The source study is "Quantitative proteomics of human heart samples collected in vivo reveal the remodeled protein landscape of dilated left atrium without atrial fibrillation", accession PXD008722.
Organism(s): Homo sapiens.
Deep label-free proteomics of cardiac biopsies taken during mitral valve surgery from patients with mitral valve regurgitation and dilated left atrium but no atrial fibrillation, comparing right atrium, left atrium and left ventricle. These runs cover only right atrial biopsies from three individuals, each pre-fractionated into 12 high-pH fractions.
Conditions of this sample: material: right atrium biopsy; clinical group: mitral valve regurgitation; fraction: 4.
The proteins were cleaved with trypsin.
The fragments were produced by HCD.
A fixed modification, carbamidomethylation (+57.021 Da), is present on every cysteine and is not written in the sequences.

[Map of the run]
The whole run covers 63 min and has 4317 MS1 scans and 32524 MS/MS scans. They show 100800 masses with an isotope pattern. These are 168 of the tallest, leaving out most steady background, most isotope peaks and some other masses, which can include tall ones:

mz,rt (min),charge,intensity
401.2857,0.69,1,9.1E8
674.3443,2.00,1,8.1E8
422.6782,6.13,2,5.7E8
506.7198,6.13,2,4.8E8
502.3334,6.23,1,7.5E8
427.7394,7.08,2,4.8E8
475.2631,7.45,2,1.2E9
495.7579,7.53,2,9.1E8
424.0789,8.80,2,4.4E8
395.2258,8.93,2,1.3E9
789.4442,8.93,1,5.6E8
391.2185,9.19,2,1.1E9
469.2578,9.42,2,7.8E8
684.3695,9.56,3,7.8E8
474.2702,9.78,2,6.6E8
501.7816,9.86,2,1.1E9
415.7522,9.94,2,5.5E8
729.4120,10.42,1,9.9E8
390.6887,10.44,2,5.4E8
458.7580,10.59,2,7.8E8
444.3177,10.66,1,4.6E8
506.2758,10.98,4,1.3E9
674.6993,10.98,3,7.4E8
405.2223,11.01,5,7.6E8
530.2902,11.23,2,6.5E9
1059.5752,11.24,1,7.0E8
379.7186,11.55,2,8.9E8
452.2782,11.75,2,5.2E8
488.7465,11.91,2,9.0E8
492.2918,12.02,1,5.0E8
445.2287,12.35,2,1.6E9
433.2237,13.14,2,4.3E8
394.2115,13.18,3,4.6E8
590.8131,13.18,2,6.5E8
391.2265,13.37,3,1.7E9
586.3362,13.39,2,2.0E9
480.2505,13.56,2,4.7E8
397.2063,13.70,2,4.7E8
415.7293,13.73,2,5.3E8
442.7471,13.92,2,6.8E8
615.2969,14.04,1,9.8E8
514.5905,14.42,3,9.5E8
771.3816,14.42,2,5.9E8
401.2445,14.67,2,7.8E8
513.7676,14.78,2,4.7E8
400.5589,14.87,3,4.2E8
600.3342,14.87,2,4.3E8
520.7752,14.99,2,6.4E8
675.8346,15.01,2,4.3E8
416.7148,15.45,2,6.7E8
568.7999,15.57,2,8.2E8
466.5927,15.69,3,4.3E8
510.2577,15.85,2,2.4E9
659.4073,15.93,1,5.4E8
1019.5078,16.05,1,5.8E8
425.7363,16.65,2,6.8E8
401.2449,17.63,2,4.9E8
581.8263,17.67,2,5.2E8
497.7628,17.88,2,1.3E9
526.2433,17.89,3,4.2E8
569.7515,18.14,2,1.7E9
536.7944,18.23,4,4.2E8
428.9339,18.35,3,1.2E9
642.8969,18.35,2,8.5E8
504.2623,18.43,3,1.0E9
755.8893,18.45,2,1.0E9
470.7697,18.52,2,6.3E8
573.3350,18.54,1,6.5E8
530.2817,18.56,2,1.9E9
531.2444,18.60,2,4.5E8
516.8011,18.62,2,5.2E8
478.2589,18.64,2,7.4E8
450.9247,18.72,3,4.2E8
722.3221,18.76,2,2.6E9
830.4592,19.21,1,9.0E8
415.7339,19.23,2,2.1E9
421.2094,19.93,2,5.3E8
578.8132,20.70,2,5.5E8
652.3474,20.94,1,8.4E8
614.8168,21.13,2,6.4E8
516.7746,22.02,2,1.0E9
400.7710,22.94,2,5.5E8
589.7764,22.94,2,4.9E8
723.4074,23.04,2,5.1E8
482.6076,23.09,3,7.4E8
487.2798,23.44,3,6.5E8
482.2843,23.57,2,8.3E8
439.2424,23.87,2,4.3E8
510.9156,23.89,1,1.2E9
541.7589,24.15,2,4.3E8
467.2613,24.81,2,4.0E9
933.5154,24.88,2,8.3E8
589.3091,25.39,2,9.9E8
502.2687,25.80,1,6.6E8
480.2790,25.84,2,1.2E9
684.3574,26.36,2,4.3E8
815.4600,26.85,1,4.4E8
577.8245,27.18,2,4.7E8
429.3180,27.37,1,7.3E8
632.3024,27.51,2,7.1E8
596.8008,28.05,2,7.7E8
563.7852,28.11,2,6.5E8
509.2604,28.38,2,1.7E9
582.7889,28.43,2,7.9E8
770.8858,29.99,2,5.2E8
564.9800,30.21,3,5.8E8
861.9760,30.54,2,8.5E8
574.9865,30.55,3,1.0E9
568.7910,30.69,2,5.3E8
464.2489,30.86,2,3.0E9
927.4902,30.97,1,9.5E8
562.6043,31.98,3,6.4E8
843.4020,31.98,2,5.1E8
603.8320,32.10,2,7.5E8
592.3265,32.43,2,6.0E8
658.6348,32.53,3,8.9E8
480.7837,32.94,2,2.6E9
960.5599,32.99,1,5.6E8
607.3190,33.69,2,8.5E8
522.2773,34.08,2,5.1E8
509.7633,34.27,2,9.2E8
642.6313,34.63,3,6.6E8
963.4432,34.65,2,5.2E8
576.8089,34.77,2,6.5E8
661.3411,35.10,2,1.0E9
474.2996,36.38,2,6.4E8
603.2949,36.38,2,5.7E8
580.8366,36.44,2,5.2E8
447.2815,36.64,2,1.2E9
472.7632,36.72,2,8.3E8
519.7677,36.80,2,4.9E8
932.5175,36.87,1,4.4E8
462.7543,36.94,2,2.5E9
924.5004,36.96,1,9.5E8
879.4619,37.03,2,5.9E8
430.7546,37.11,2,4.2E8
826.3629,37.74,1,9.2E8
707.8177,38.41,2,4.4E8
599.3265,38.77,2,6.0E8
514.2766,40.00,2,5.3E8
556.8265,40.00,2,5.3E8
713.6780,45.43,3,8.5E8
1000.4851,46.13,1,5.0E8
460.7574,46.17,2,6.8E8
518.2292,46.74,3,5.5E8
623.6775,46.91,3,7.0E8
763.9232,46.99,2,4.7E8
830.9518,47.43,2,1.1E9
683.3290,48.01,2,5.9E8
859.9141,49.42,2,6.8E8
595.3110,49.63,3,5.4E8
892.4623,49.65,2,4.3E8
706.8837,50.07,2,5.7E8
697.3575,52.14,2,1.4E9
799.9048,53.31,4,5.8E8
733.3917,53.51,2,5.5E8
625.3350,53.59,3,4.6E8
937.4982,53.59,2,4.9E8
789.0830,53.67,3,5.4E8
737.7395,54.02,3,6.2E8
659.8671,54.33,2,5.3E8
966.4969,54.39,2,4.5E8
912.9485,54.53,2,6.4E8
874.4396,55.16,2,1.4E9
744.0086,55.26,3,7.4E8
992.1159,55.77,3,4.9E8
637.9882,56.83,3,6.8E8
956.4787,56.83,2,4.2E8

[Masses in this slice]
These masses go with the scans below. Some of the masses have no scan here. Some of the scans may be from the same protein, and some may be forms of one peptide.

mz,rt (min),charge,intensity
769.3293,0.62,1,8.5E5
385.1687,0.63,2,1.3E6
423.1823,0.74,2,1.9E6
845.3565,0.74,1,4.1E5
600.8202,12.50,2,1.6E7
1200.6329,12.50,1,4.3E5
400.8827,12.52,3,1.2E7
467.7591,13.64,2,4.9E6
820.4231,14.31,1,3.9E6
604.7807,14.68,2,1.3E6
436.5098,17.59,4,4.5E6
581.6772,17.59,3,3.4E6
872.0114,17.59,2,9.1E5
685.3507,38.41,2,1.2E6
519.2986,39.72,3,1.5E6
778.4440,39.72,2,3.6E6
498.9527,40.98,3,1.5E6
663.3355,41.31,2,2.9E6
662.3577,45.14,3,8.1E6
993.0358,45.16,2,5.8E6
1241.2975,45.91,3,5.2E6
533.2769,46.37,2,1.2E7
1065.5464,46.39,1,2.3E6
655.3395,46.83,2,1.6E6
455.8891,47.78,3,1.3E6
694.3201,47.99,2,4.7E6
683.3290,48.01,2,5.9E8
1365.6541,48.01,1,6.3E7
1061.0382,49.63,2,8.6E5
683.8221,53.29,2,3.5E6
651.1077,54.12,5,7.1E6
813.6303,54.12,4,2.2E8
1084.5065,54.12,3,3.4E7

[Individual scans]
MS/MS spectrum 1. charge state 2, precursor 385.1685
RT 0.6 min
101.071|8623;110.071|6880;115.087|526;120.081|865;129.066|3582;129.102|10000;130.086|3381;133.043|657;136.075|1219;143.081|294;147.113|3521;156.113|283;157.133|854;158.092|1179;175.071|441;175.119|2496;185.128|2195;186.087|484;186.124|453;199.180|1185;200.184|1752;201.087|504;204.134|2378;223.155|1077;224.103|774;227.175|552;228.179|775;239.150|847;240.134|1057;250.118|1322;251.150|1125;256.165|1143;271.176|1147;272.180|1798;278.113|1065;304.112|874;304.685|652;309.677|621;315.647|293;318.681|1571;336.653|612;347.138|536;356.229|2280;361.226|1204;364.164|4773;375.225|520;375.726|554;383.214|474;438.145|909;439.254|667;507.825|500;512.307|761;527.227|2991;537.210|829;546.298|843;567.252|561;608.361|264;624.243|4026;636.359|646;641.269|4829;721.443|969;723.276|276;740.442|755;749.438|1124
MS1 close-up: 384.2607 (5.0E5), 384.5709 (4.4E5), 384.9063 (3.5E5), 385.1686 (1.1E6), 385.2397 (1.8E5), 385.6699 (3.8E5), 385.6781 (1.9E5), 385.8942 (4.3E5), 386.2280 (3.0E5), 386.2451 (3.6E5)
Assignments:
101.071 → a2
129.066 → b2
129.102 → y1-H2O
130.086 → y1-NH3
133.043 → Imm-C(cam)
136.075 → Imm-Y
147.113 → y1
186.124 → y2-H2O
204.134 → y2
347.138 → y3-NH3
364.164 → y3
438.145 → NYC internal
527.227 → y4
624.243 → y5-NH3
641.269 → y5
Candidate: GANYCGK
Reliability: 99%
Protein: Dysferlin (DYSF, O75923)

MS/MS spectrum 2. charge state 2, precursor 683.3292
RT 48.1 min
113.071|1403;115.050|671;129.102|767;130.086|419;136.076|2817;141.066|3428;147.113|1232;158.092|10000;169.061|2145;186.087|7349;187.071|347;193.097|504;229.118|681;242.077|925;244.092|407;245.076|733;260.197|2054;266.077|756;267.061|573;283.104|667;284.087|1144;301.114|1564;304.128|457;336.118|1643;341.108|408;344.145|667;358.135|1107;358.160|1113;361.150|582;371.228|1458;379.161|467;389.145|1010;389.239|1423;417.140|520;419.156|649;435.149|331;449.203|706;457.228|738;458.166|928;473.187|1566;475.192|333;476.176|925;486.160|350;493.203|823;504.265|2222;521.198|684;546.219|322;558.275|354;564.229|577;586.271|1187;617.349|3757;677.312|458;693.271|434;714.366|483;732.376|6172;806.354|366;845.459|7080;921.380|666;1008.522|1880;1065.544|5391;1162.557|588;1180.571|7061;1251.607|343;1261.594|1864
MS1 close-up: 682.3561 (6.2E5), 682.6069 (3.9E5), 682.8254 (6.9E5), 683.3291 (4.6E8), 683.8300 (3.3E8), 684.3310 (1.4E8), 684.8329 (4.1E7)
Assignments:
129.102 → y1-H2O
130.086 → y1-NH3
136.076 → Imm-Y
147.113 → y1
158.092 → a2
169.061 → b2-NH3
186.087 → b2
187.071 → AD internal
229.118 → ID internal
244.092 → ADG internal
245.076 → DE internal
260.197 → y2
283.104 → b3-H2O
284.087 → b3-NH3
301.114 → b3
336.118 → DGY internal
341.108 → b4-NH3
344.145 → DLD internal
358.135 → b4
358.160 → LDE internal
371.228 → y3-H2O
389.239 → y3
449.203 → DGYI internal
457.228 → IDLD internal
473.187 → DLDE internal
493.203 → a5
504.265 → y4
521.198 → b5
617.349 → y5
714.366 → y6-H2O
732.376 → y6
845.459 → y7
1008.522 → y8
1065.544 → y9
1162.557 → y10-H2O
1180.571 → y10
1251.607 → y11
Candidate: NADGYIDLDELK
Reliability: 99%
Protein: Troponin C, slow skeletal and cardiac muscles (TNNC1, P63316)

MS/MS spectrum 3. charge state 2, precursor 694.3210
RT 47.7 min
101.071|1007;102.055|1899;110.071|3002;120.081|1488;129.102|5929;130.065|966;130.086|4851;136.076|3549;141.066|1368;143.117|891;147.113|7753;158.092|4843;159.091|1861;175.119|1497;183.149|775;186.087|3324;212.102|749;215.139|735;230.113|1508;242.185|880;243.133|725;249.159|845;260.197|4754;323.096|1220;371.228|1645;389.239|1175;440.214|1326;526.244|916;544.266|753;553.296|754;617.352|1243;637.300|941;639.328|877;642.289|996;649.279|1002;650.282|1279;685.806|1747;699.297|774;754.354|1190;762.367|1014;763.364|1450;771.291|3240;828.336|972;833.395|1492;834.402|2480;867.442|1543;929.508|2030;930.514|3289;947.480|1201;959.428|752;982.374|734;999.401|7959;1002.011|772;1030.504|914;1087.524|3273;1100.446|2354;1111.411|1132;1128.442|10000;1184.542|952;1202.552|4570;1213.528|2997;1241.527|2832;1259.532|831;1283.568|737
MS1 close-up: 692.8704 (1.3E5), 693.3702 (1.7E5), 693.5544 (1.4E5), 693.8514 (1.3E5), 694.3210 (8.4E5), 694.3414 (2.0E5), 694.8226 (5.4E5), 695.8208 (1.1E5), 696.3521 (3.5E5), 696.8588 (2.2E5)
Compared with scan 2, this peptide measures about 21.98 Da heavier. Recurring here: scan 2's b2, y1, y2, y3 and y5. Shifted by that mass: that scan's y6 to 754.354, y7 to 867.442, y8 to 1030.504, y9 to 1087.524, y10 to 1202.552.
Assignments:
102.055 → Imm-E
129.102 → y1-H2O
130.086 → y1-NH3
136.076 → Imm-Y
147.113 → y1
158.092 → a2
186.087 → b2
215.139 → EL-CO internal
242.185 → y2-H2O
243.133 → EL internal
260.197 → y2
371.228 → y3-H2O
389.239 → y3
544.266 → y9^2+
617.352 → y5
637.300 → y11^2+
685.806 → precursor-NH3^2+
754.354 → y6
771.291 → b7
867.442 → y7
982.374 → b9-NH3
999.401 → b9
1030.504 → y8
1087.524 → y9
1100.446 → a10
1111.411 → b10-NH3
1128.442 → b10
1184.542 → y10-H2O
1202.552 → y10
1213.528 → a11
1241.527 → b11
Candidate: NADGYIDLDELK + a sodium ion in place of a proton (+21.982 Da) (site open)
Reliability: 90%
Protein: Troponin C, slow skeletal and cardiac muscles (TNNC1, P63316)

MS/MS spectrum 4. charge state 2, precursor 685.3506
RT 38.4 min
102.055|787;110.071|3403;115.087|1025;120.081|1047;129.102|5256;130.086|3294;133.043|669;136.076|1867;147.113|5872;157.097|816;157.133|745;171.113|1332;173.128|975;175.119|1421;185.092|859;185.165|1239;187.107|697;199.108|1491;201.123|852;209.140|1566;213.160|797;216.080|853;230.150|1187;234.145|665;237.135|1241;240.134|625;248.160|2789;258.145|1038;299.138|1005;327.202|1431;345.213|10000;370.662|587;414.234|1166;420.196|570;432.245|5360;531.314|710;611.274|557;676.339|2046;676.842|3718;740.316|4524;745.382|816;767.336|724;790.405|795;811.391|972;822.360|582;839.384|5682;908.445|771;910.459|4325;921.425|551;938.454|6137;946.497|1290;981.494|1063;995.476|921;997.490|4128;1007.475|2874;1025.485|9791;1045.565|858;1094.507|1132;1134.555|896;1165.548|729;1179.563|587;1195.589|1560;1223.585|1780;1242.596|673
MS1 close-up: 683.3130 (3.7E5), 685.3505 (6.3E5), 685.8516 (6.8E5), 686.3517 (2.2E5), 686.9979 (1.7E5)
Assignments:
102.055 → Imm-E
120.081 → Imm-F
129.102 → y1-H2O
130.086 → y1-NH3
133.043 → Imm-C(cam)
147.113 → y1
157.097 → SP-CO internal
171.113 → PT-CO internal
185.092 → SP internal
187.107 → VS internal
199.108 → PT internal
230.150 → y2-H2O
248.160 → y2
327.202 → y3-H2O
345.213 → y3
370.662 → b5^2+
414.234 → y4-H2O
420.196 → b6^2+
432.245 → y4
531.314 → y5
611.274 → b4
676.339 → precursor-H2O^2+
676.842 → precursor-NH3^2+
740.316 → b5
811.391 → a6
822.360 → b6-NH3
839.384 → b6
910.459 → a7
921.425 → b7-NH3
938.454 → b7
997.490 → a8
1007.475 → b8-H2O
1025.485 → b8
1195.589 → y10-H2O
1223.585 → b10
Candidate: RFCFEVVSPTK
Reliability: 99%
Protein: Arf-GAP with coiled-coil, ANK repeat and PH domain-containing protein 2 (ACAP2, Q15057)

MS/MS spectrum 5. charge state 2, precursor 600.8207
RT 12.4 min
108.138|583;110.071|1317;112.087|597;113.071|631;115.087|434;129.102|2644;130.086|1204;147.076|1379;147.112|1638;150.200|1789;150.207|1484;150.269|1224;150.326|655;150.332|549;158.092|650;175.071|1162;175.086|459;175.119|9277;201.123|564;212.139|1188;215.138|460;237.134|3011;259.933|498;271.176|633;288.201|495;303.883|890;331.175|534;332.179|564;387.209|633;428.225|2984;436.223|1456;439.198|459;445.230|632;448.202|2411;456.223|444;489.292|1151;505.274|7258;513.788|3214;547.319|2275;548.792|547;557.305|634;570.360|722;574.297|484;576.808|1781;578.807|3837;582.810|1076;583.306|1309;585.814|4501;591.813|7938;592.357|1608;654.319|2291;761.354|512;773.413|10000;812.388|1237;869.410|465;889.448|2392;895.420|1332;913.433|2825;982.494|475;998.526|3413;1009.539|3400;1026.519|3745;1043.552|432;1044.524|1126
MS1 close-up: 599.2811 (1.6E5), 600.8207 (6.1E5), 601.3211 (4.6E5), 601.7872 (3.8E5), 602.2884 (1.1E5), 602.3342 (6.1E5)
Assignments:
112.087 → Imm-R-NH3
147.076 → a2
158.092 → y1-NH3
175.071 → b2
175.119 → y1
215.138 → TL internal
271.176 → y2-NH3
288.201 → y2
387.209 → y7^2+
428.225 → b4
505.274 → y9-NH3^2+
513.788 → y9^2+
547.319 → y5
548.792 → y10-NH3^2+
557.305 → y10^2+
591.813 → precursor-H2O^2+
654.319 → b6
773.413 → y7
812.388 → b8
895.420 → b9-H2O
913.433 → b9
998.526 → a10
1009.539 → y9-NH3
1026.519 → b10
Candidate: SSPRPEGTTLR
Reliability: 99%
Protein: Striated muscle preferentially expressed protein kinase (SPEG, Q15772)

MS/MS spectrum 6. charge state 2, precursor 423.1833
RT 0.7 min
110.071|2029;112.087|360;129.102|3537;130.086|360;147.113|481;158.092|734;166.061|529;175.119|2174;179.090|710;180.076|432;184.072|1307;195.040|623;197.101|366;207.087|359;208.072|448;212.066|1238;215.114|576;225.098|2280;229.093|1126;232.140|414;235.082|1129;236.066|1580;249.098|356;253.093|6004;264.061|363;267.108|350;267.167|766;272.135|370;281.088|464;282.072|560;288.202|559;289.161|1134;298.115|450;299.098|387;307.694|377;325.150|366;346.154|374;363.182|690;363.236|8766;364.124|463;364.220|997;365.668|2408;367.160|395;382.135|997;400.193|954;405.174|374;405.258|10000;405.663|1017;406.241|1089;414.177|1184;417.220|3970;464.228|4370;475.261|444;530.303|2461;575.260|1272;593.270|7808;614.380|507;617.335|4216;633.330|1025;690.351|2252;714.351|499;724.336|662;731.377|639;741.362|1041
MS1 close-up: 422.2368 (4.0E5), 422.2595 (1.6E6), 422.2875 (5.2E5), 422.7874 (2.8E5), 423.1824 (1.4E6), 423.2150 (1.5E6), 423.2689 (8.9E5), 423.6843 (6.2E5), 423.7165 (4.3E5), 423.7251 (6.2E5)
Assignments:
110.071 → Imm-H
112.087 → Imm-R-NH3
158.092 → y1-NH3
175.119 → y1
215.114 → y2-NH3
225.098 → a2
232.140 → y2
235.082 → b2-H2O
253.093 → b2
346.154 → y3-NH3
363.182 → y3
364.124 → b3-H2O
365.668 → y6^2+
382.135 → b3
414.177 → precursor-H2O^2+
464.228 → y4
575.260 → y5-H2O
593.270 → y5
Candidate: DHETMGR
Reliability: 99%
Protein: Dysferlin (DYSF, O75923)

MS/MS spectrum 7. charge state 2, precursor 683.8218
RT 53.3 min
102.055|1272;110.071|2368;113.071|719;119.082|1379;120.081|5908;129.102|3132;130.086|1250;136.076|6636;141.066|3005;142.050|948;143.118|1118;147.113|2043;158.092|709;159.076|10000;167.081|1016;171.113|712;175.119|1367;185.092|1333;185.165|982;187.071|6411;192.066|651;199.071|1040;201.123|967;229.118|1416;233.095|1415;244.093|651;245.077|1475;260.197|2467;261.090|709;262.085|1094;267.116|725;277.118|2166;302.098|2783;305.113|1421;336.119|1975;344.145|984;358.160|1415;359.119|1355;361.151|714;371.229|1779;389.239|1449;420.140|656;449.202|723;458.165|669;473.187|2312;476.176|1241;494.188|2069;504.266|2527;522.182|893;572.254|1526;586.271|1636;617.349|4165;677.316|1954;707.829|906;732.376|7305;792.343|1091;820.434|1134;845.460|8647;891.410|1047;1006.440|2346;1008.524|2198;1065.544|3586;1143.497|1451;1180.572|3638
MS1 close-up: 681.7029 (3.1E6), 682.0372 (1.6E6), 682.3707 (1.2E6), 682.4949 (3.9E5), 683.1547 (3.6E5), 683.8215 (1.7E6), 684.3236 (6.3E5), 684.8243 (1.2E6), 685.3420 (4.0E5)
Relative to scan 2, this peptide measures about 0.99 Da heavier. Recurring here: scan 2's y3, y4, y5, y6, y7, y8, y9 and y10. Shifted by that mass: that scan's b2 to 187.071, b3 to 302.098, b4 to 359.119, b5 to 522.182.
Assignments:
102.055 → Imm-E
129.102 → y1-H2O
130.086 → y1-NH3
136.076 → Imm-Y
147.113 → y1
159.076 → a2
187.071 → b2
201.123 → ID-CO internal
229.118 → ID internal
244.093 → ADG internal
245.077 → DE internal
260.197 → y2
302.098 → b3
336.119 → DGY internal
344.145 → DLD internal
358.160 → LDE internal
359.119 → b4
371.229 → y3-H2O
389.239 → y3
449.202 → DGYI internal
473.187 → DLDE internal
494.188 → a5
504.266 → y4
522.182 → b5
617.349 → y5
732.376 → y6
845.460 → y7
1008.524 → y8
1065.544 → y9
1180.572 → y10
Candidate: N(+0.98)ADGYIDLDELK
Reliability: 95%
Protein: Troponin C, slow skeletal and cardiac muscles (TNNC1, P63316)

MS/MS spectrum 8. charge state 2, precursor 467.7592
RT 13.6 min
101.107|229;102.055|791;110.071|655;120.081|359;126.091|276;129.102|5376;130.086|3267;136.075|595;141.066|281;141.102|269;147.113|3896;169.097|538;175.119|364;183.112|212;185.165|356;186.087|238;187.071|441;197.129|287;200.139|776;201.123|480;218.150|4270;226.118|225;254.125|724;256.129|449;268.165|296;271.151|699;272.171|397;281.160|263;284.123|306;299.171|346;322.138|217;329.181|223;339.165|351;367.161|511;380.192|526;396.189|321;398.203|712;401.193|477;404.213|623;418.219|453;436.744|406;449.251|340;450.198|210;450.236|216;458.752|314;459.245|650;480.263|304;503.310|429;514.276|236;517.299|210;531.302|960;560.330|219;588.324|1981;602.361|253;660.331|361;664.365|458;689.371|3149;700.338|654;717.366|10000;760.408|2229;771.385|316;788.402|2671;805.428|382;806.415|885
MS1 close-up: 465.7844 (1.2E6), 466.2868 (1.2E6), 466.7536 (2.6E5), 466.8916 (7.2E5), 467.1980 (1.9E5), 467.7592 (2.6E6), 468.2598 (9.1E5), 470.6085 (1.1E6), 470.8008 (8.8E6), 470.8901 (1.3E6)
Assignments:
101.107 → Imm-K
102.055 → Imm-E
120.081 → Imm-F
129.102 → y1-H2O
130.086 → y1-NH3
147.113 → y1
187.071 → GE internal
200.139 → y2-H2O
201.123 → y2-NH3
218.150 → y2
254.125 → b2-NH3
271.151 → b2
329.181 → y3-H2O
401.193 → b3-NH3
404.213 → y4
418.219 → b3
458.752 → precursor-H2O^2+
459.245 → precursor-NH3^2+
503.310 → a4
514.276 → b4-NH3
517.299 → y5
531.302 → b4
560.330 → a5
588.324 → b5
664.365 → y6
689.371 → a6
700.338 → b6-NH3
717.366 → b6
760.408 → a7
771.385 → b7-NH3
788.402 → b7
Candidate: NRFLGEAK
Reliability: 99%
Protein: Dysferlin (DYSF, O75923)

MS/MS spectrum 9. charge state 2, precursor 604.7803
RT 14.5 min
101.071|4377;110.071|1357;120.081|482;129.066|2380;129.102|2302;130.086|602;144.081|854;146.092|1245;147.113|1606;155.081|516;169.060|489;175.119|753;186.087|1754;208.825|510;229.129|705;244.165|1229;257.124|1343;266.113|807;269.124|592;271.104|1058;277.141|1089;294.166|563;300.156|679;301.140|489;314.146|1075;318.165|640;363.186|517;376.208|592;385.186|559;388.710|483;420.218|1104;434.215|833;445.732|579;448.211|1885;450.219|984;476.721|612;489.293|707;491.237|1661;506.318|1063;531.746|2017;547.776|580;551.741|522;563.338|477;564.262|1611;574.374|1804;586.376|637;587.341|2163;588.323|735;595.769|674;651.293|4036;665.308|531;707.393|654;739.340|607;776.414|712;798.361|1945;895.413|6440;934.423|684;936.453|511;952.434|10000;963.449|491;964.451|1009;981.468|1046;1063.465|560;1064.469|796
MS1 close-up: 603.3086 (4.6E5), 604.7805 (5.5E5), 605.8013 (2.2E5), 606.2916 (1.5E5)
Assignments:
101.071 → a2
120.081 → Imm-F
129.066 → b2
129.102 → y1-H2O
130.086 → y1-NH3
147.113 → y1
155.081 → GP internal
186.087 → GQ internal
229.129 → a3
257.124 → b3
314.146 → b4
363.186 → y3
448.211 → y8^2+
450.219 → y4
476.721 → y9^2+
531.746 → y10-H2O^2+
564.262 → y5
595.769 → precursor-H2O^2+
651.293 → y6
798.361 → y7
895.413 → y8
934.423 → y9-H2O
952.434 → y9
1063.465 → y10-NH3
Candidate: AGQGPFSNSSEK
Reliability: 99%
Protein: Striated muscle preferentially expressed protein kinase (SPEG, Q15772)

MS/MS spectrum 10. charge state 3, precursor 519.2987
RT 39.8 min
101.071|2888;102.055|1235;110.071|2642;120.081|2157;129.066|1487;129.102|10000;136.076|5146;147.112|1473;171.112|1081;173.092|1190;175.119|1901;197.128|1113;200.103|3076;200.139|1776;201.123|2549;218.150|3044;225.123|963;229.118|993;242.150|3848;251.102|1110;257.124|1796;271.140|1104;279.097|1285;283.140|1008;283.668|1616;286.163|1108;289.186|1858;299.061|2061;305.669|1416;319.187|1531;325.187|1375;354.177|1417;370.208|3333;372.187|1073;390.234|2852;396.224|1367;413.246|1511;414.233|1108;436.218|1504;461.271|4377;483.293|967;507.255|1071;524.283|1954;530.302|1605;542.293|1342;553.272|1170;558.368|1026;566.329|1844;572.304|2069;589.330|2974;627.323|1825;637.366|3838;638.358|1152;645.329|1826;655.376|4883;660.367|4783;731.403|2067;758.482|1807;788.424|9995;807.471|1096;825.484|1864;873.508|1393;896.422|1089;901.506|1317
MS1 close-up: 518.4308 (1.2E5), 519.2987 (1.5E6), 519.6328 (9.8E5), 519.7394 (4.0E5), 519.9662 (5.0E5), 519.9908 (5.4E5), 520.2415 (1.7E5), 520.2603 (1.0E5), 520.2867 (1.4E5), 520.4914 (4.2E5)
Assignments:
101.071 → Imm-Q
129.066 → GA internal
171.112 → LG internal
173.092 → TA internal
200.103 → AQ internal
200.139 → y2-H2O
201.123 → y2-NH3
218.150 → y2
225.123 → b2-NH3
242.150 → b2
257.124 → QQ internal
271.140 → AAQ internal
286.163 → y6-H2O^2+
289.186 → y3
370.208 → b3
372.187 → AQAT internal
390.234 → y4
414.233 → QLTA internal
461.271 → y5
483.293 → b4
566.329 → b5-H2O
572.304 → y6-NH3
589.330 → y6
637.366 → b6-H2O
655.376 → b6
660.367 → y7
731.403 → y8
788.424 → y9
807.471 → b8-H2O
825.484 → b8
901.506 → y10
Candidate: IQQLTALGAAQATAKA
Reliability: 99%
Protein: Prefoldin subunit 5 (PFDN5, Q99471)

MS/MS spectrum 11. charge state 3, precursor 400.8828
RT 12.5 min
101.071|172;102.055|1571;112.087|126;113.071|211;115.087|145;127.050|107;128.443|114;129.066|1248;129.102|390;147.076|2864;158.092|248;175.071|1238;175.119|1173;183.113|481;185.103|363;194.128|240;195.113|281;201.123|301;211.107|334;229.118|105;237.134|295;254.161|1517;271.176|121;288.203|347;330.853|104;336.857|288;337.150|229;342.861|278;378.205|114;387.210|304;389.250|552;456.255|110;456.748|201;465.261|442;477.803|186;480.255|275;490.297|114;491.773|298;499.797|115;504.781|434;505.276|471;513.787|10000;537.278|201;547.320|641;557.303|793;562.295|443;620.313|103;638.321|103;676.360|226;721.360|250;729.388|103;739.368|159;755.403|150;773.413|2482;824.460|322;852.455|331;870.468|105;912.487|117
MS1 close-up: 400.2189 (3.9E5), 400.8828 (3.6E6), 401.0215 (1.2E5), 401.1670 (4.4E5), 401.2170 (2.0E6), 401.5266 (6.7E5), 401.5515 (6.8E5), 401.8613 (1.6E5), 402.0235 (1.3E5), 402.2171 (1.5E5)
Same neutral mass as scan 5, in a different charge state and at about the same time. Recurring here: scan 5's b2, y1, y2, y5, y7, y7^2+, y9^2+ and y10^2+.
Assignments:
102.055 → Imm-E
112.087 → Imm-R-NH3
147.076 → a2
158.092 → y1-NH3
175.071 → b2
175.119 → y1
254.161 → PR internal
271.176 → y2-NH3
288.203 → y2
342.861 → y9^3+
378.205 → y7-H2O^2+
387.210 → y7^2+
389.250 → y3
456.255 → y8-H2O^2+
456.748 → y8-NH3^2+
465.261 → y8^2+
480.255 → PRPE internal
490.297 → y4
504.781 → y9-H2O^2+
505.276 → y9-NH3^2+
513.787 → y9^2+
537.278 → PRPEG internal
547.320 → y5
557.303 → y10^2+
638.321 → PRPEGT internal
676.360 → y6
755.403 → y7-H2O
773.413 → y7
912.487 → y8-NH3
Candidate: SSPRPEGTTLR
Reliability: 99%
Protein: Striated muscle preferentially expressed protein kinase (SPEG, Q15772)

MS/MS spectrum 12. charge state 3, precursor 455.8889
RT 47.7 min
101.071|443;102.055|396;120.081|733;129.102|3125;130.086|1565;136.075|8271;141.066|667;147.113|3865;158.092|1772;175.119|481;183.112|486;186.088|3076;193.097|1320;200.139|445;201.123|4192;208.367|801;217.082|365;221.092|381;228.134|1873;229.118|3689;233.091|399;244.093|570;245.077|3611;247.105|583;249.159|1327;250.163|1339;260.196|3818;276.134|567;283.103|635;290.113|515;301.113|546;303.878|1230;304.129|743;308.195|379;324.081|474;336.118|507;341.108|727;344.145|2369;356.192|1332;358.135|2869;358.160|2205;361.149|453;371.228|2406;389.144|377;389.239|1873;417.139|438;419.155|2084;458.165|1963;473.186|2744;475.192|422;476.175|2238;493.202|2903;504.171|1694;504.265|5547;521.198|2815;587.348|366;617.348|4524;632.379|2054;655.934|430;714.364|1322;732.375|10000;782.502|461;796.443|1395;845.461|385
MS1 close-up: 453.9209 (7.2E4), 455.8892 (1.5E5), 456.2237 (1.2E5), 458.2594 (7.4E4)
Same neutral mass as scan 2, in a different charge state and at about the same time. Shared peaks include that scan's b5, y1, y2, y3, y4, y5, y6 and y7.
Assignments:
102.055 → Imm-E
129.102 → y1-H2O
130.086 → y1-NH3
136.075 → Imm-Y
147.113 → y1
158.092 → a2
186.088 → b2
193.097 → GY-CO internal
201.123 → ID-CO internal
217.082 → DE-CO internal
221.092 → GY internal
229.118 → ID internal
244.093 → ADG internal
245.077 → DE internal
260.196 → y2
283.103 → b3-H2O
301.113 → b3
336.118 → DGY internal
341.108 → b4-NH3
344.145 → DLD internal
358.135 → b4
358.160 → LDE internal
371.228 → y3-H2O
389.239 → y3
473.186 → DLDE internal
493.202 → a5
504.171 → b5-NH3
504.265 → y4
521.198 → b5
617.348 → y5
714.364 → y6-H2O
732.375 → y6
845.461 → y7
Candidate: NADGYIDLDELK
Reliability: 99%
Protein: Troponin C, slow skeletal and cardiac muscles (TNNC1, P63316)

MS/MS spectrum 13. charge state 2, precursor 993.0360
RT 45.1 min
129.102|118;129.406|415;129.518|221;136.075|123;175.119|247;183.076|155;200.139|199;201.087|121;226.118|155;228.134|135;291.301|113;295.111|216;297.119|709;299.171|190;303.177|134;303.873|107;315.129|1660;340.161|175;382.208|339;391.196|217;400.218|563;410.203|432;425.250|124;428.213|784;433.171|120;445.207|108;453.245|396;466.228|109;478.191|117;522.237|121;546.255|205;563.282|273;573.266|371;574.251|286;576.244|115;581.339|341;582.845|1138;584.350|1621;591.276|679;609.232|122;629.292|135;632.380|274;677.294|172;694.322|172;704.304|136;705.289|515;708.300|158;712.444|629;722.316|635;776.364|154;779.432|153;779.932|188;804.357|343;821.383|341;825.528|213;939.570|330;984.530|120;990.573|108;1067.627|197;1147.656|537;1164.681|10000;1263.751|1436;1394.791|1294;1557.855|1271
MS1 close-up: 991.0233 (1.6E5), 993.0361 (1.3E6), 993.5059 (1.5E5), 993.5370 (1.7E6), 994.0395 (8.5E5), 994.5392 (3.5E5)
Assignments:
136.075 → Imm-Y
175.119 → y1
183.076 → b2-H2O
200.139 → NI-CO internal
201.087 → b2
226.118 → PQ internal
228.134 → NI internal
295.111 → YM internal
297.119 → b3-H2O
299.171 → ANI internal
303.177 → y2
315.129 → b3
340.161 → PQN internal
391.196 → NIY internal
400.218 → a4
410.203 → b4-H2O
428.213 → b4
453.245 → PQNI internal
522.237 → NIYM internal
563.282 → a5
573.266 → b5-H2O
574.251 → b5-NH3
581.339 → PQNIK internal
582.845 → y10^2+
584.350 → y5
591.276 → b5
632.380 → y11^2+
694.322 → a6
704.304 → b6-H2O
705.289 → b6-NH3
712.444 → y6
722.316 → b6
779.432 → y13^2+
779.932 → y13^2+ isotope
804.357 → b7-NH3
821.383 → b7
825.528 → y7
939.570 → y8
1067.627 → y9
1147.656 → y10-NH3
1164.681 → y10
1263.751 → y11
1394.791 → y12
1557.855 → y13
Candidate: EANIYMVPQNIKPALQR
Reliability: 99%
Protein: Dysferlin (DYSF, O75923)

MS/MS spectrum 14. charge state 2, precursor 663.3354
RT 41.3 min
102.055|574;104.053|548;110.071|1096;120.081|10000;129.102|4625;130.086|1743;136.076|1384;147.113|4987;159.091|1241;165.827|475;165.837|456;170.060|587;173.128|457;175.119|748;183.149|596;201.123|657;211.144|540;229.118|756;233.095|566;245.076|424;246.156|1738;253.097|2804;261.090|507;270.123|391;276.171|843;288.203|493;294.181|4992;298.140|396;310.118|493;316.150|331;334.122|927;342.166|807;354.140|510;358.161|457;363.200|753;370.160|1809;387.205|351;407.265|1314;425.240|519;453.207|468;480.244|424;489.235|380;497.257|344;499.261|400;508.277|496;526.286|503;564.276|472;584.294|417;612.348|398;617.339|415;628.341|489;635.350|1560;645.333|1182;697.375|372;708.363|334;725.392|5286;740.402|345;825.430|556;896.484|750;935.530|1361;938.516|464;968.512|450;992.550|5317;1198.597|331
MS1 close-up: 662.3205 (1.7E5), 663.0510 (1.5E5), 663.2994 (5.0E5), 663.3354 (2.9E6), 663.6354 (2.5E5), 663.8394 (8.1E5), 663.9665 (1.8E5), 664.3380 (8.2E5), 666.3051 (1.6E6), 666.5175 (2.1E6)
Assignments:
104.053 → Imm-M
159.091 → Imm-W
175.119 → y1
246.156 → y2
270.123 → b2-CH4SO
334.122 → b2
363.200 → y7^2+
480.244 → PPAVN(+0.98) internal
628.341 → y6
708.363 → y7-NH3
725.392 → y7
935.530 → y9
992.550 → y10
Candidate: WM(+15.99)GPIPPAVN(+0.98)AR
Reliability: 80%
Runners-up: W(+15.99)MGPIPPAVN(+0.98)AR 15%
Protein: Glutathione S-transferase kappa 1 (GSTK1, Q9Y2Q3)

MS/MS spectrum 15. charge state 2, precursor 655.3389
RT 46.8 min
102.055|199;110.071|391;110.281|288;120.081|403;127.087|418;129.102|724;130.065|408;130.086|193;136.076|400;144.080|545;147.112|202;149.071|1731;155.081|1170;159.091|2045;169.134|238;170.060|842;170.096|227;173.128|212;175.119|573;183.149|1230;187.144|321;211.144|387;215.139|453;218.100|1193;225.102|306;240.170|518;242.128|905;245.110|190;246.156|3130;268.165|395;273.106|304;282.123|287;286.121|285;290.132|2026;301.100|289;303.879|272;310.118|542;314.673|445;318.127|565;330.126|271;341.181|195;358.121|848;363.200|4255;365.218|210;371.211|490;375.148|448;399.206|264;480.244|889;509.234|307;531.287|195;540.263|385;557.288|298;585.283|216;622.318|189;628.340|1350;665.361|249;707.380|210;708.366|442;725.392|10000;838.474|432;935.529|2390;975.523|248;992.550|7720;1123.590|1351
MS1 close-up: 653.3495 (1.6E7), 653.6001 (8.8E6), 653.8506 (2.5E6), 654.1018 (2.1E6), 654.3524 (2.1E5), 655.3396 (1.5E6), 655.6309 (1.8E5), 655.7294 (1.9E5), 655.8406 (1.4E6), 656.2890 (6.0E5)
Assignments:
127.087 → GP-CO internal
155.081 → GP internal
159.091 → Imm-W
175.119 → y1
183.149 → PI-CO internal
211.144 → PI internal
246.156 → y2
268.165 → GPI internal
286.121 → MGP internal
290.132 → a2
314.673 → y6^2+
318.127 → b2
363.200 → y7^2+
365.218 → GPIP internal
375.148 → b3
399.206 → MGPI internal
480.244 → PPAVN(+0.98) internal
531.287 → y5
557.288 → a5
585.283 → b5
628.340 → y6
708.366 → y7-NH3
725.392 → y7
838.474 → y8
935.529 → y9
975.523 → y10-NH3
992.550 → y10
1123.590 → y11
Candidate: WMGPIPPAVN(+0.98)AR
Reliability: 98%
Protein: Glutathione S-transferase kappa 1 (GSTK1, Q9Y2Q3)

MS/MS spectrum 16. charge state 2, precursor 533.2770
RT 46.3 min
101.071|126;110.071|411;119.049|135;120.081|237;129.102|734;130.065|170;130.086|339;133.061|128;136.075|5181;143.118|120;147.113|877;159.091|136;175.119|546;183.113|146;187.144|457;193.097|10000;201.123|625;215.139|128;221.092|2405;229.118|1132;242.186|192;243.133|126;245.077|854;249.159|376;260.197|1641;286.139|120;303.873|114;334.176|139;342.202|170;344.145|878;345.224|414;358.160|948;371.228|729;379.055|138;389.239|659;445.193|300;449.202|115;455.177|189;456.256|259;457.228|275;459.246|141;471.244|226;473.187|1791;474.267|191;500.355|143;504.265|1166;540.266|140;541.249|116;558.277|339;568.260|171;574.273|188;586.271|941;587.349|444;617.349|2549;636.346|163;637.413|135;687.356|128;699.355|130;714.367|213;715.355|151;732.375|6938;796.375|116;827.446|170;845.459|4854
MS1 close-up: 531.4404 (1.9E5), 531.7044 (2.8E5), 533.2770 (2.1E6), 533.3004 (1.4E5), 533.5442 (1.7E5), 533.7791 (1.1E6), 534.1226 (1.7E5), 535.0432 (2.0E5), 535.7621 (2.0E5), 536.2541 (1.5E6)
Relative to scan 2, the neutral mass is about 300.10 Da lighter. Recurring here: scan 2's y1, y2, y3, y4, y5, y6 and y7. Moved by the same mass: that scan's b5 to 221.092 (b2 here).
Assignments:
129.102 → y1-H2O
130.086 → y1-NH3
136.075 → Imm-Y
147.113 → y1
193.097 → a2
201.123 → ID-CO internal
215.139 → EL-CO internal
221.092 → b2
229.118 → ID internal
242.186 → y2-H2O
243.133 → EL internal
245.077 → DE internal
260.197 → y2
334.176 → b3
342.202 → IDL internal
344.145 → DLD internal
358.160 → LDE internal
371.228 → y3-H2O
389.239 → y3
449.202 → b4
457.228 → IDLD internal
471.244 → LDEL internal
473.187 → DLDE internal
504.265 → y4
617.349 → y5
714.367 → y6-H2O
715.355 → y6-NH3
732.375 → y6
827.446 → y7-H2O
845.459 → y7
Candidate: GYIDLDELK
Reliability: 99%
Protein: Troponin C, slow skeletal and cardiac muscles (TNNC1, P63316)

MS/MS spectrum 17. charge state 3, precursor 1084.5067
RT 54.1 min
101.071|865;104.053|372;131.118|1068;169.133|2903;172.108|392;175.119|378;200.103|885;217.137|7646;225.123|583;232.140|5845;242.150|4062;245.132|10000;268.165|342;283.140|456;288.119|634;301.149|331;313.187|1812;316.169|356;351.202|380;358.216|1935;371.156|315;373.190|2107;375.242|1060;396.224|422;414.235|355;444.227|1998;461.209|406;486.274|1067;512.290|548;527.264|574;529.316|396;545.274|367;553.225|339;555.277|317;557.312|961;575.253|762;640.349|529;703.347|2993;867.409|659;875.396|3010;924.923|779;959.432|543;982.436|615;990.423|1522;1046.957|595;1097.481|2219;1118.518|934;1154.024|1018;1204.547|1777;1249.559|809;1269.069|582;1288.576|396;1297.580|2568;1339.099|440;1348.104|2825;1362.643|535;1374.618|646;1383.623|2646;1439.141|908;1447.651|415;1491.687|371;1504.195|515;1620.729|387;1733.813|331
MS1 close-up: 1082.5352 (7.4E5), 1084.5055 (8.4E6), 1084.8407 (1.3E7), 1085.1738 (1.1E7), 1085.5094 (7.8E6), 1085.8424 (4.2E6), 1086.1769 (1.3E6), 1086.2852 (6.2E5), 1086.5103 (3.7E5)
Assignments:
101.071 → Imm-Q
104.053 → Imm-M
172.108 → QA-CO internal
175.119 → y1
200.103 → QA internal
217.137 → a2
232.140 → y2
242.150 → LQ internal
245.132 → b2
283.140 → QAT-H2O internal
288.119 → TGE internal
301.149 → QAT internal
313.187 → LQA internal
358.216 → b3
373.190 → MLQ internal
414.235 → LQAT internal
444.227 → MLQA internal
461.209 → y4
486.274 → b4
529.316 → a5
557.312 → b5
575.253 → y5
640.349 → b6-H2O
703.347 → y6
867.409 → y15^2+
875.396 → y8
924.923 → y16^2+
982.436 → y17^2+
990.423 → y9
1046.957 → y18^2+
1097.481 → y19^2+
1118.518 → y10
1154.024 → y20^2+
1204.547 → y21^2+
1249.559 → y11
1269.069 → y22^2+
1288.576 → y23-H2O^2+
1297.580 → y23^2+
1339.099 → y24-H2O^2+
1348.104 → y24^2+
1362.643 → y12
1374.618 → y25-H2O^2+
1383.623 → y25^2+
1439.141 → y26-NH3^2+
1447.651 → y26^2+
1491.687 → y13
1504.195 → y27^2+
1620.729 → y14
1733.813 → y15
Candidate: IMLQATGETITEDDIEELMKDGDKNNDGR
Reliability: 99%
Protein: Troponin C, slow skeletal and cardiac muscles (TNNC1, P63316)

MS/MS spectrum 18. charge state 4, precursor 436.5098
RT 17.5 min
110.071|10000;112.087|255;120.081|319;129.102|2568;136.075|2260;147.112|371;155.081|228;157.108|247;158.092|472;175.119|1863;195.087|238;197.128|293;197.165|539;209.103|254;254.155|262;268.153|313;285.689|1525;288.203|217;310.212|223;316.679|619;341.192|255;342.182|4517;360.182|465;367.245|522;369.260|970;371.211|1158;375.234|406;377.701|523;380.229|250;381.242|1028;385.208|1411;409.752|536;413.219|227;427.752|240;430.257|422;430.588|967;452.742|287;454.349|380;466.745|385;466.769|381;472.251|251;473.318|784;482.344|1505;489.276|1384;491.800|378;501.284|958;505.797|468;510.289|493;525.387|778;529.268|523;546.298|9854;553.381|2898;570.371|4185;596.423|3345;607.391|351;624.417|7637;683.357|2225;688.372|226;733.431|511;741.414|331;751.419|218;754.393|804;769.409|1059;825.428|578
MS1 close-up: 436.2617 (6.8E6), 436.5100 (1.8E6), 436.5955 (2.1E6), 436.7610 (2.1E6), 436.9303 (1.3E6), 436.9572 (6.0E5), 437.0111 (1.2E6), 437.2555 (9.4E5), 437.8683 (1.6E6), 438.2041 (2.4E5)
Assignments:
110.071 → Imm-H
112.087 → Imm-R-NH3
136.075 → Imm-Y
157.108 → y1-H2O
158.092 → y1-NH3
175.119 → y1
285.689 → y5^2+
341.192 → PSR internal
380.229 → b7-NH3^2+
473.318 → y4
501.284 → y13^3+
505.797 → b9^2+
570.371 → y5
733.431 → y6
751.419 → y13^2+
Candidate: KLPSRPPPHYPGIKR
Reliability: 90%
Protein: Dysferlin (DYSF, O75923)

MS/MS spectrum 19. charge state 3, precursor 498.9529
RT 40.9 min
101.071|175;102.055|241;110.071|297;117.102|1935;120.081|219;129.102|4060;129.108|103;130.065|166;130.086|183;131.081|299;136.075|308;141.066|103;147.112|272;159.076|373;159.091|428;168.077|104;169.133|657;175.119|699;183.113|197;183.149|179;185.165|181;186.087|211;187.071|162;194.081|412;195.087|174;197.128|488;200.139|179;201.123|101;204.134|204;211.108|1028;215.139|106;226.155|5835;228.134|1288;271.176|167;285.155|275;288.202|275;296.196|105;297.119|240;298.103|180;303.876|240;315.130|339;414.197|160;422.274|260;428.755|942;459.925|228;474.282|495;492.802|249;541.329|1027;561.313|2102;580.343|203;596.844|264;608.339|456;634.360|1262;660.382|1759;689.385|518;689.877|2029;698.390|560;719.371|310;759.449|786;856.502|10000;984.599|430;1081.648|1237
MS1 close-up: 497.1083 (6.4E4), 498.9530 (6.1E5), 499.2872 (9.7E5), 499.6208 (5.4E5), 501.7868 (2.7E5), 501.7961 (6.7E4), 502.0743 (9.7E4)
Assignments:
101.071 → Imm-Q
102.055 → Imm-E
159.076 → GE-CO internal
159.091 → Imm-W
169.133 → PV-CO internal
175.119 → y1
186.087 → QG internal
187.071 → GE internal
197.128 → PV internal
200.139 → a2
211.108 → b2-NH3
226.155 → PK internal
228.134 → b2
271.176 → y2-NH3
285.155 → b3
288.202 → y2
296.196 → PVV internal
297.119 → QGE-H2O internal
315.130 → QGE internal
414.197 → b4
422.274 → PKPV internal
428.755 → y7^2+
474.282 → y3
492.802 → y8^2+
541.329 → y9^2+
561.313 → y4
596.844 → y10-H2O^2+
634.360 → y11^2+
660.382 → y5
689.385 → y12-H2O^2+
689.877 → y12-NH3^2+
698.390 → y12^2+
719.371 → b7-NH3
759.449 → y6
856.502 → y7
984.599 → y8
1081.648 → y9
Candidate: VQGEPKPVVSWLR
Reliability: 99%
Protein: Striated muscle preferentially expressed protein kinase (SPEG, Q15772)

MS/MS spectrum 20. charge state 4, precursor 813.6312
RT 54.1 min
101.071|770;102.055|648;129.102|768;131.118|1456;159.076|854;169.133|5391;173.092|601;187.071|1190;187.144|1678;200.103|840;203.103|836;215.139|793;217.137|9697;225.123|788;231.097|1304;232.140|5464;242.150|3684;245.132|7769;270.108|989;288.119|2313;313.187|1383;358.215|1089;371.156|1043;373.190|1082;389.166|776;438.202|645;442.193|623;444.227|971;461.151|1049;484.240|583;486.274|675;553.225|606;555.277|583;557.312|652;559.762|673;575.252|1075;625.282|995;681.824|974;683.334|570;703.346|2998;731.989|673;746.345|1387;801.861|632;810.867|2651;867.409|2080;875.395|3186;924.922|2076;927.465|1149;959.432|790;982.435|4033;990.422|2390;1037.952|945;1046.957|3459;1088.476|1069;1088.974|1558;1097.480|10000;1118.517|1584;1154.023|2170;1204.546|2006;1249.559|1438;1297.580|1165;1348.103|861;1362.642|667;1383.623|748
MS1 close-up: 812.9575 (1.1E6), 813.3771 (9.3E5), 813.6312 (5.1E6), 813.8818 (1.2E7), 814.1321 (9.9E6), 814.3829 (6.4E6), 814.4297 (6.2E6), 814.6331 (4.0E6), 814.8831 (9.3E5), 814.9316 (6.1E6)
Same neutral mass as scan 17, at another charge and at about the same time. Shared peaks include that scan's y17^2+, y18^2+, y19^2+, y20^2+, y21^2+, y23^2+, y24^2+ and y25^2+.
Assignments:
101.071 → Imm-Q
102.055 → Imm-E
159.076 → TG internal
173.092 → AT internal
187.071 → GE internal
187.144 → TI-CO internal
200.103 → QA internal
203.103 → ET-CO internal
215.139 → TI internal
217.137 → a2
231.097 → ET internal
232.140 → y2
242.150 → LQ internal
245.132 → b2
270.108 → TGE-H2O internal
288.119 → TGE internal
313.187 → LQA internal
358.215 → b3
373.190 → MLQ internal
389.166 → TGET internal
438.202 → y8^2+
444.227 → MLQA internal
461.151 → TEDD internal
486.274 → b4
557.312 → b5
559.762 → y10^2+
575.252 → y5
625.282 → y11^2+
681.824 → y12^2+
703.346 → y6
731.989 → y19^3+
746.345 → y13^2+
801.861 → y14-H2O^2+
810.867 → y14^2+
867.409 → y15^2+
875.395 → y8
924.922 → y16^2+
927.465 → b9-H2O
982.435 → y17^2+
990.422 → y9
1037.952 → y18-H2O^2+
1046.957 → y18^2+
1088.476 → y19-H2O^2+
1088.974 → y19-NH3^2+
1097.480 → y19^2+
1118.517 → y10
1154.023 → y20^2+
1204.546 → y21^2+
1249.559 → y11
1297.580 → y23^2+
1348.103 → y24^2+
1362.642 → y12
1383.623 → y25^2+
Candidate: IMLQATGETITEDDIEELMKDGDKNNDGR
Reliability: 99%
Protein: Troponin C, slow skeletal and cardiac muscles (TNNC1, P63316)

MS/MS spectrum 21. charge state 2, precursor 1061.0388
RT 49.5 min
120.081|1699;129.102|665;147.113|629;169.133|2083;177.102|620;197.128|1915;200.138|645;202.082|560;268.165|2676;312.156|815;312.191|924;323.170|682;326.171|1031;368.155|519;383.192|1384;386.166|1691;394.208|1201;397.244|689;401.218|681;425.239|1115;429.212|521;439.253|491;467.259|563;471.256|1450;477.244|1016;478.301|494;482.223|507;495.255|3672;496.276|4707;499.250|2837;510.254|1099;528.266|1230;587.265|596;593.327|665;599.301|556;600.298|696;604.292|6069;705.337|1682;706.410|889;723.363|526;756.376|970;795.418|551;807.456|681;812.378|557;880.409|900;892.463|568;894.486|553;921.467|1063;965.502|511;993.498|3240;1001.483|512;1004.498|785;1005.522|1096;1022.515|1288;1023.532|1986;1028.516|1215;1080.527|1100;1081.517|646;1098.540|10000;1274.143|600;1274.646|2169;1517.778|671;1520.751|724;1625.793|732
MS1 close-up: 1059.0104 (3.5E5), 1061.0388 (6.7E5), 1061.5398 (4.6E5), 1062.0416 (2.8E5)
Assignments:
169.133 → PV-CO internal
197.128 → PV internal
202.082 → SN internal
268.165 → PVA internal
312.156 → DPV internal
312.191 → PIT internal
323.170 → PPQ internal
326.171 → b3
383.192 → DPVA internal
386.166 → PSSN internal
394.208 → PPQA internal
397.244 → a4
425.239 → b4
478.301 → PVAPI internal
495.255 → PPQAT internal
496.276 → b5
499.250 → PSSNI internal
528.266 → PITSE internal
587.265 → y6-NH3
593.327 → b6
604.292 → y6
705.337 → y7
706.410 → b7
807.456 → b8
894.486 → b9
1001.483 → y10
1005.522 → b10-H2O
1023.532 → b10
1080.527 → y11-H2O
1081.517 → y11-NH3
1098.540 → y11
1517.778 → b15
1625.793 → y16
Candidate: LDPVAPITSEPPQATPSSNIS
Reliability: 99%
Protein: Transmembrane protein 143 (TMEM143, Q96AN5)

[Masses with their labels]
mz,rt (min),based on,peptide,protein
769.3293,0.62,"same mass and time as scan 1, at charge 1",GANYCGK,DYSF
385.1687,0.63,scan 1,GANYCGK,DYSF
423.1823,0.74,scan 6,DHETMGR,DYSF
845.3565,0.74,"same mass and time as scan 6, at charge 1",DHETMGR,DYSF
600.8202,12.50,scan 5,SSPRPEGTTLR,SPEG
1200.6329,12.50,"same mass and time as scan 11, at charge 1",SSPRPEGTTLR,SPEG
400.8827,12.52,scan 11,SSPRPEGTTLR,SPEG
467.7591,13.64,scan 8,NRFLGEAK,DYSF
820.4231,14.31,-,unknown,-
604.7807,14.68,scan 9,AGQGPFSNSSEK,SPEG
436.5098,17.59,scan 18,KLPSRPPPHYPGIKR,DYSF
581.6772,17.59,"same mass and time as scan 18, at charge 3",KLPSRPPPHYPGIKR,DYSF
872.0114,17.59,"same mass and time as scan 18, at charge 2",KLPSRPPPHYPGIKR,DYSF
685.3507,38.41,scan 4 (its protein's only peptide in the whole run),RFCFEVVSPTK,ACAP2 (rests on one peptide)
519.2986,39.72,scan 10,IQQLTALGAAQATAKA,PFDN5
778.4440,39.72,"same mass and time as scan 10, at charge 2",IQQLTALGAAQATAKA,PFDN5
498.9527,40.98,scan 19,VQGEPKPVVSWLR,SPEG
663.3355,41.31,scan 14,WM(+15.99)GPIPPAVN(+0.98)AR (site uncertain),GSTK1
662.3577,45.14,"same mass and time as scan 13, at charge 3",EANIYMVPQNIKPALQR,DYSF
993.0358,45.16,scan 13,EANIYMVPQNIKPALQR,DYSF
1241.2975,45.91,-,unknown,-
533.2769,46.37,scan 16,GYIDLDELK,TNNC1
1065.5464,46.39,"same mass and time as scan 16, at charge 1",GYIDLDELK,TNNC1
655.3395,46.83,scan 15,WMGPIPPAVN(+0.98)AR,GSTK1
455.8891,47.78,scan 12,NADGYIDLDELK,TNNC1
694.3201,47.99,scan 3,NADGYIDLDELK with a sodium ion in place of a proton (+21.982 Da) (unlocalised),TNNC1
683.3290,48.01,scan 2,NADGYIDLDELK,TNNC1
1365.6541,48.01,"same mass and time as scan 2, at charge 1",NADGYIDLDELK,TNNC1
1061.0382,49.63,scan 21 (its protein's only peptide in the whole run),LDPVAPITSEPPQATPSSNIS,TMEM143 (rests on one peptide)
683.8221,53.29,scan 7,N(+0.98)ADGYIDLDELK,TNNC1
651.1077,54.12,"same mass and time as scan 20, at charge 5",IMLQATGETITEDDIEELMKDGDKNNDGR,TNNC1
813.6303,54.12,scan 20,IMLQATGETITEDDIEELMKDGDKNNDGR,TNNC1
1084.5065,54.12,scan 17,IMLQATGETITEDDIEELMKDGDKNNDGR,TNNC1

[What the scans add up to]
- Scans 1, 6, 8, 13 and 18: 5 peptides of Dysferlin (DYSF, O75923). These scans cover residues 71-85, 188-202, 820-826 and 1315-1331 of its 2080 residues.
- Scans 2, 3, 7, 12, 16, 17 and 20: 3 peptides of Troponin C, slow skeletal and cardiac muscles (TNNC1, P63316). These scans cover residues 107-147 of its 161 residues.
- Scans 5, 9, 11 and 19: 3 peptides of Striated muscle preferentially expressed protein kinase (SPEG, Q15772). These scans cover residues 892-904, 2754-2765 and 2948-2958 of its 3267 residues.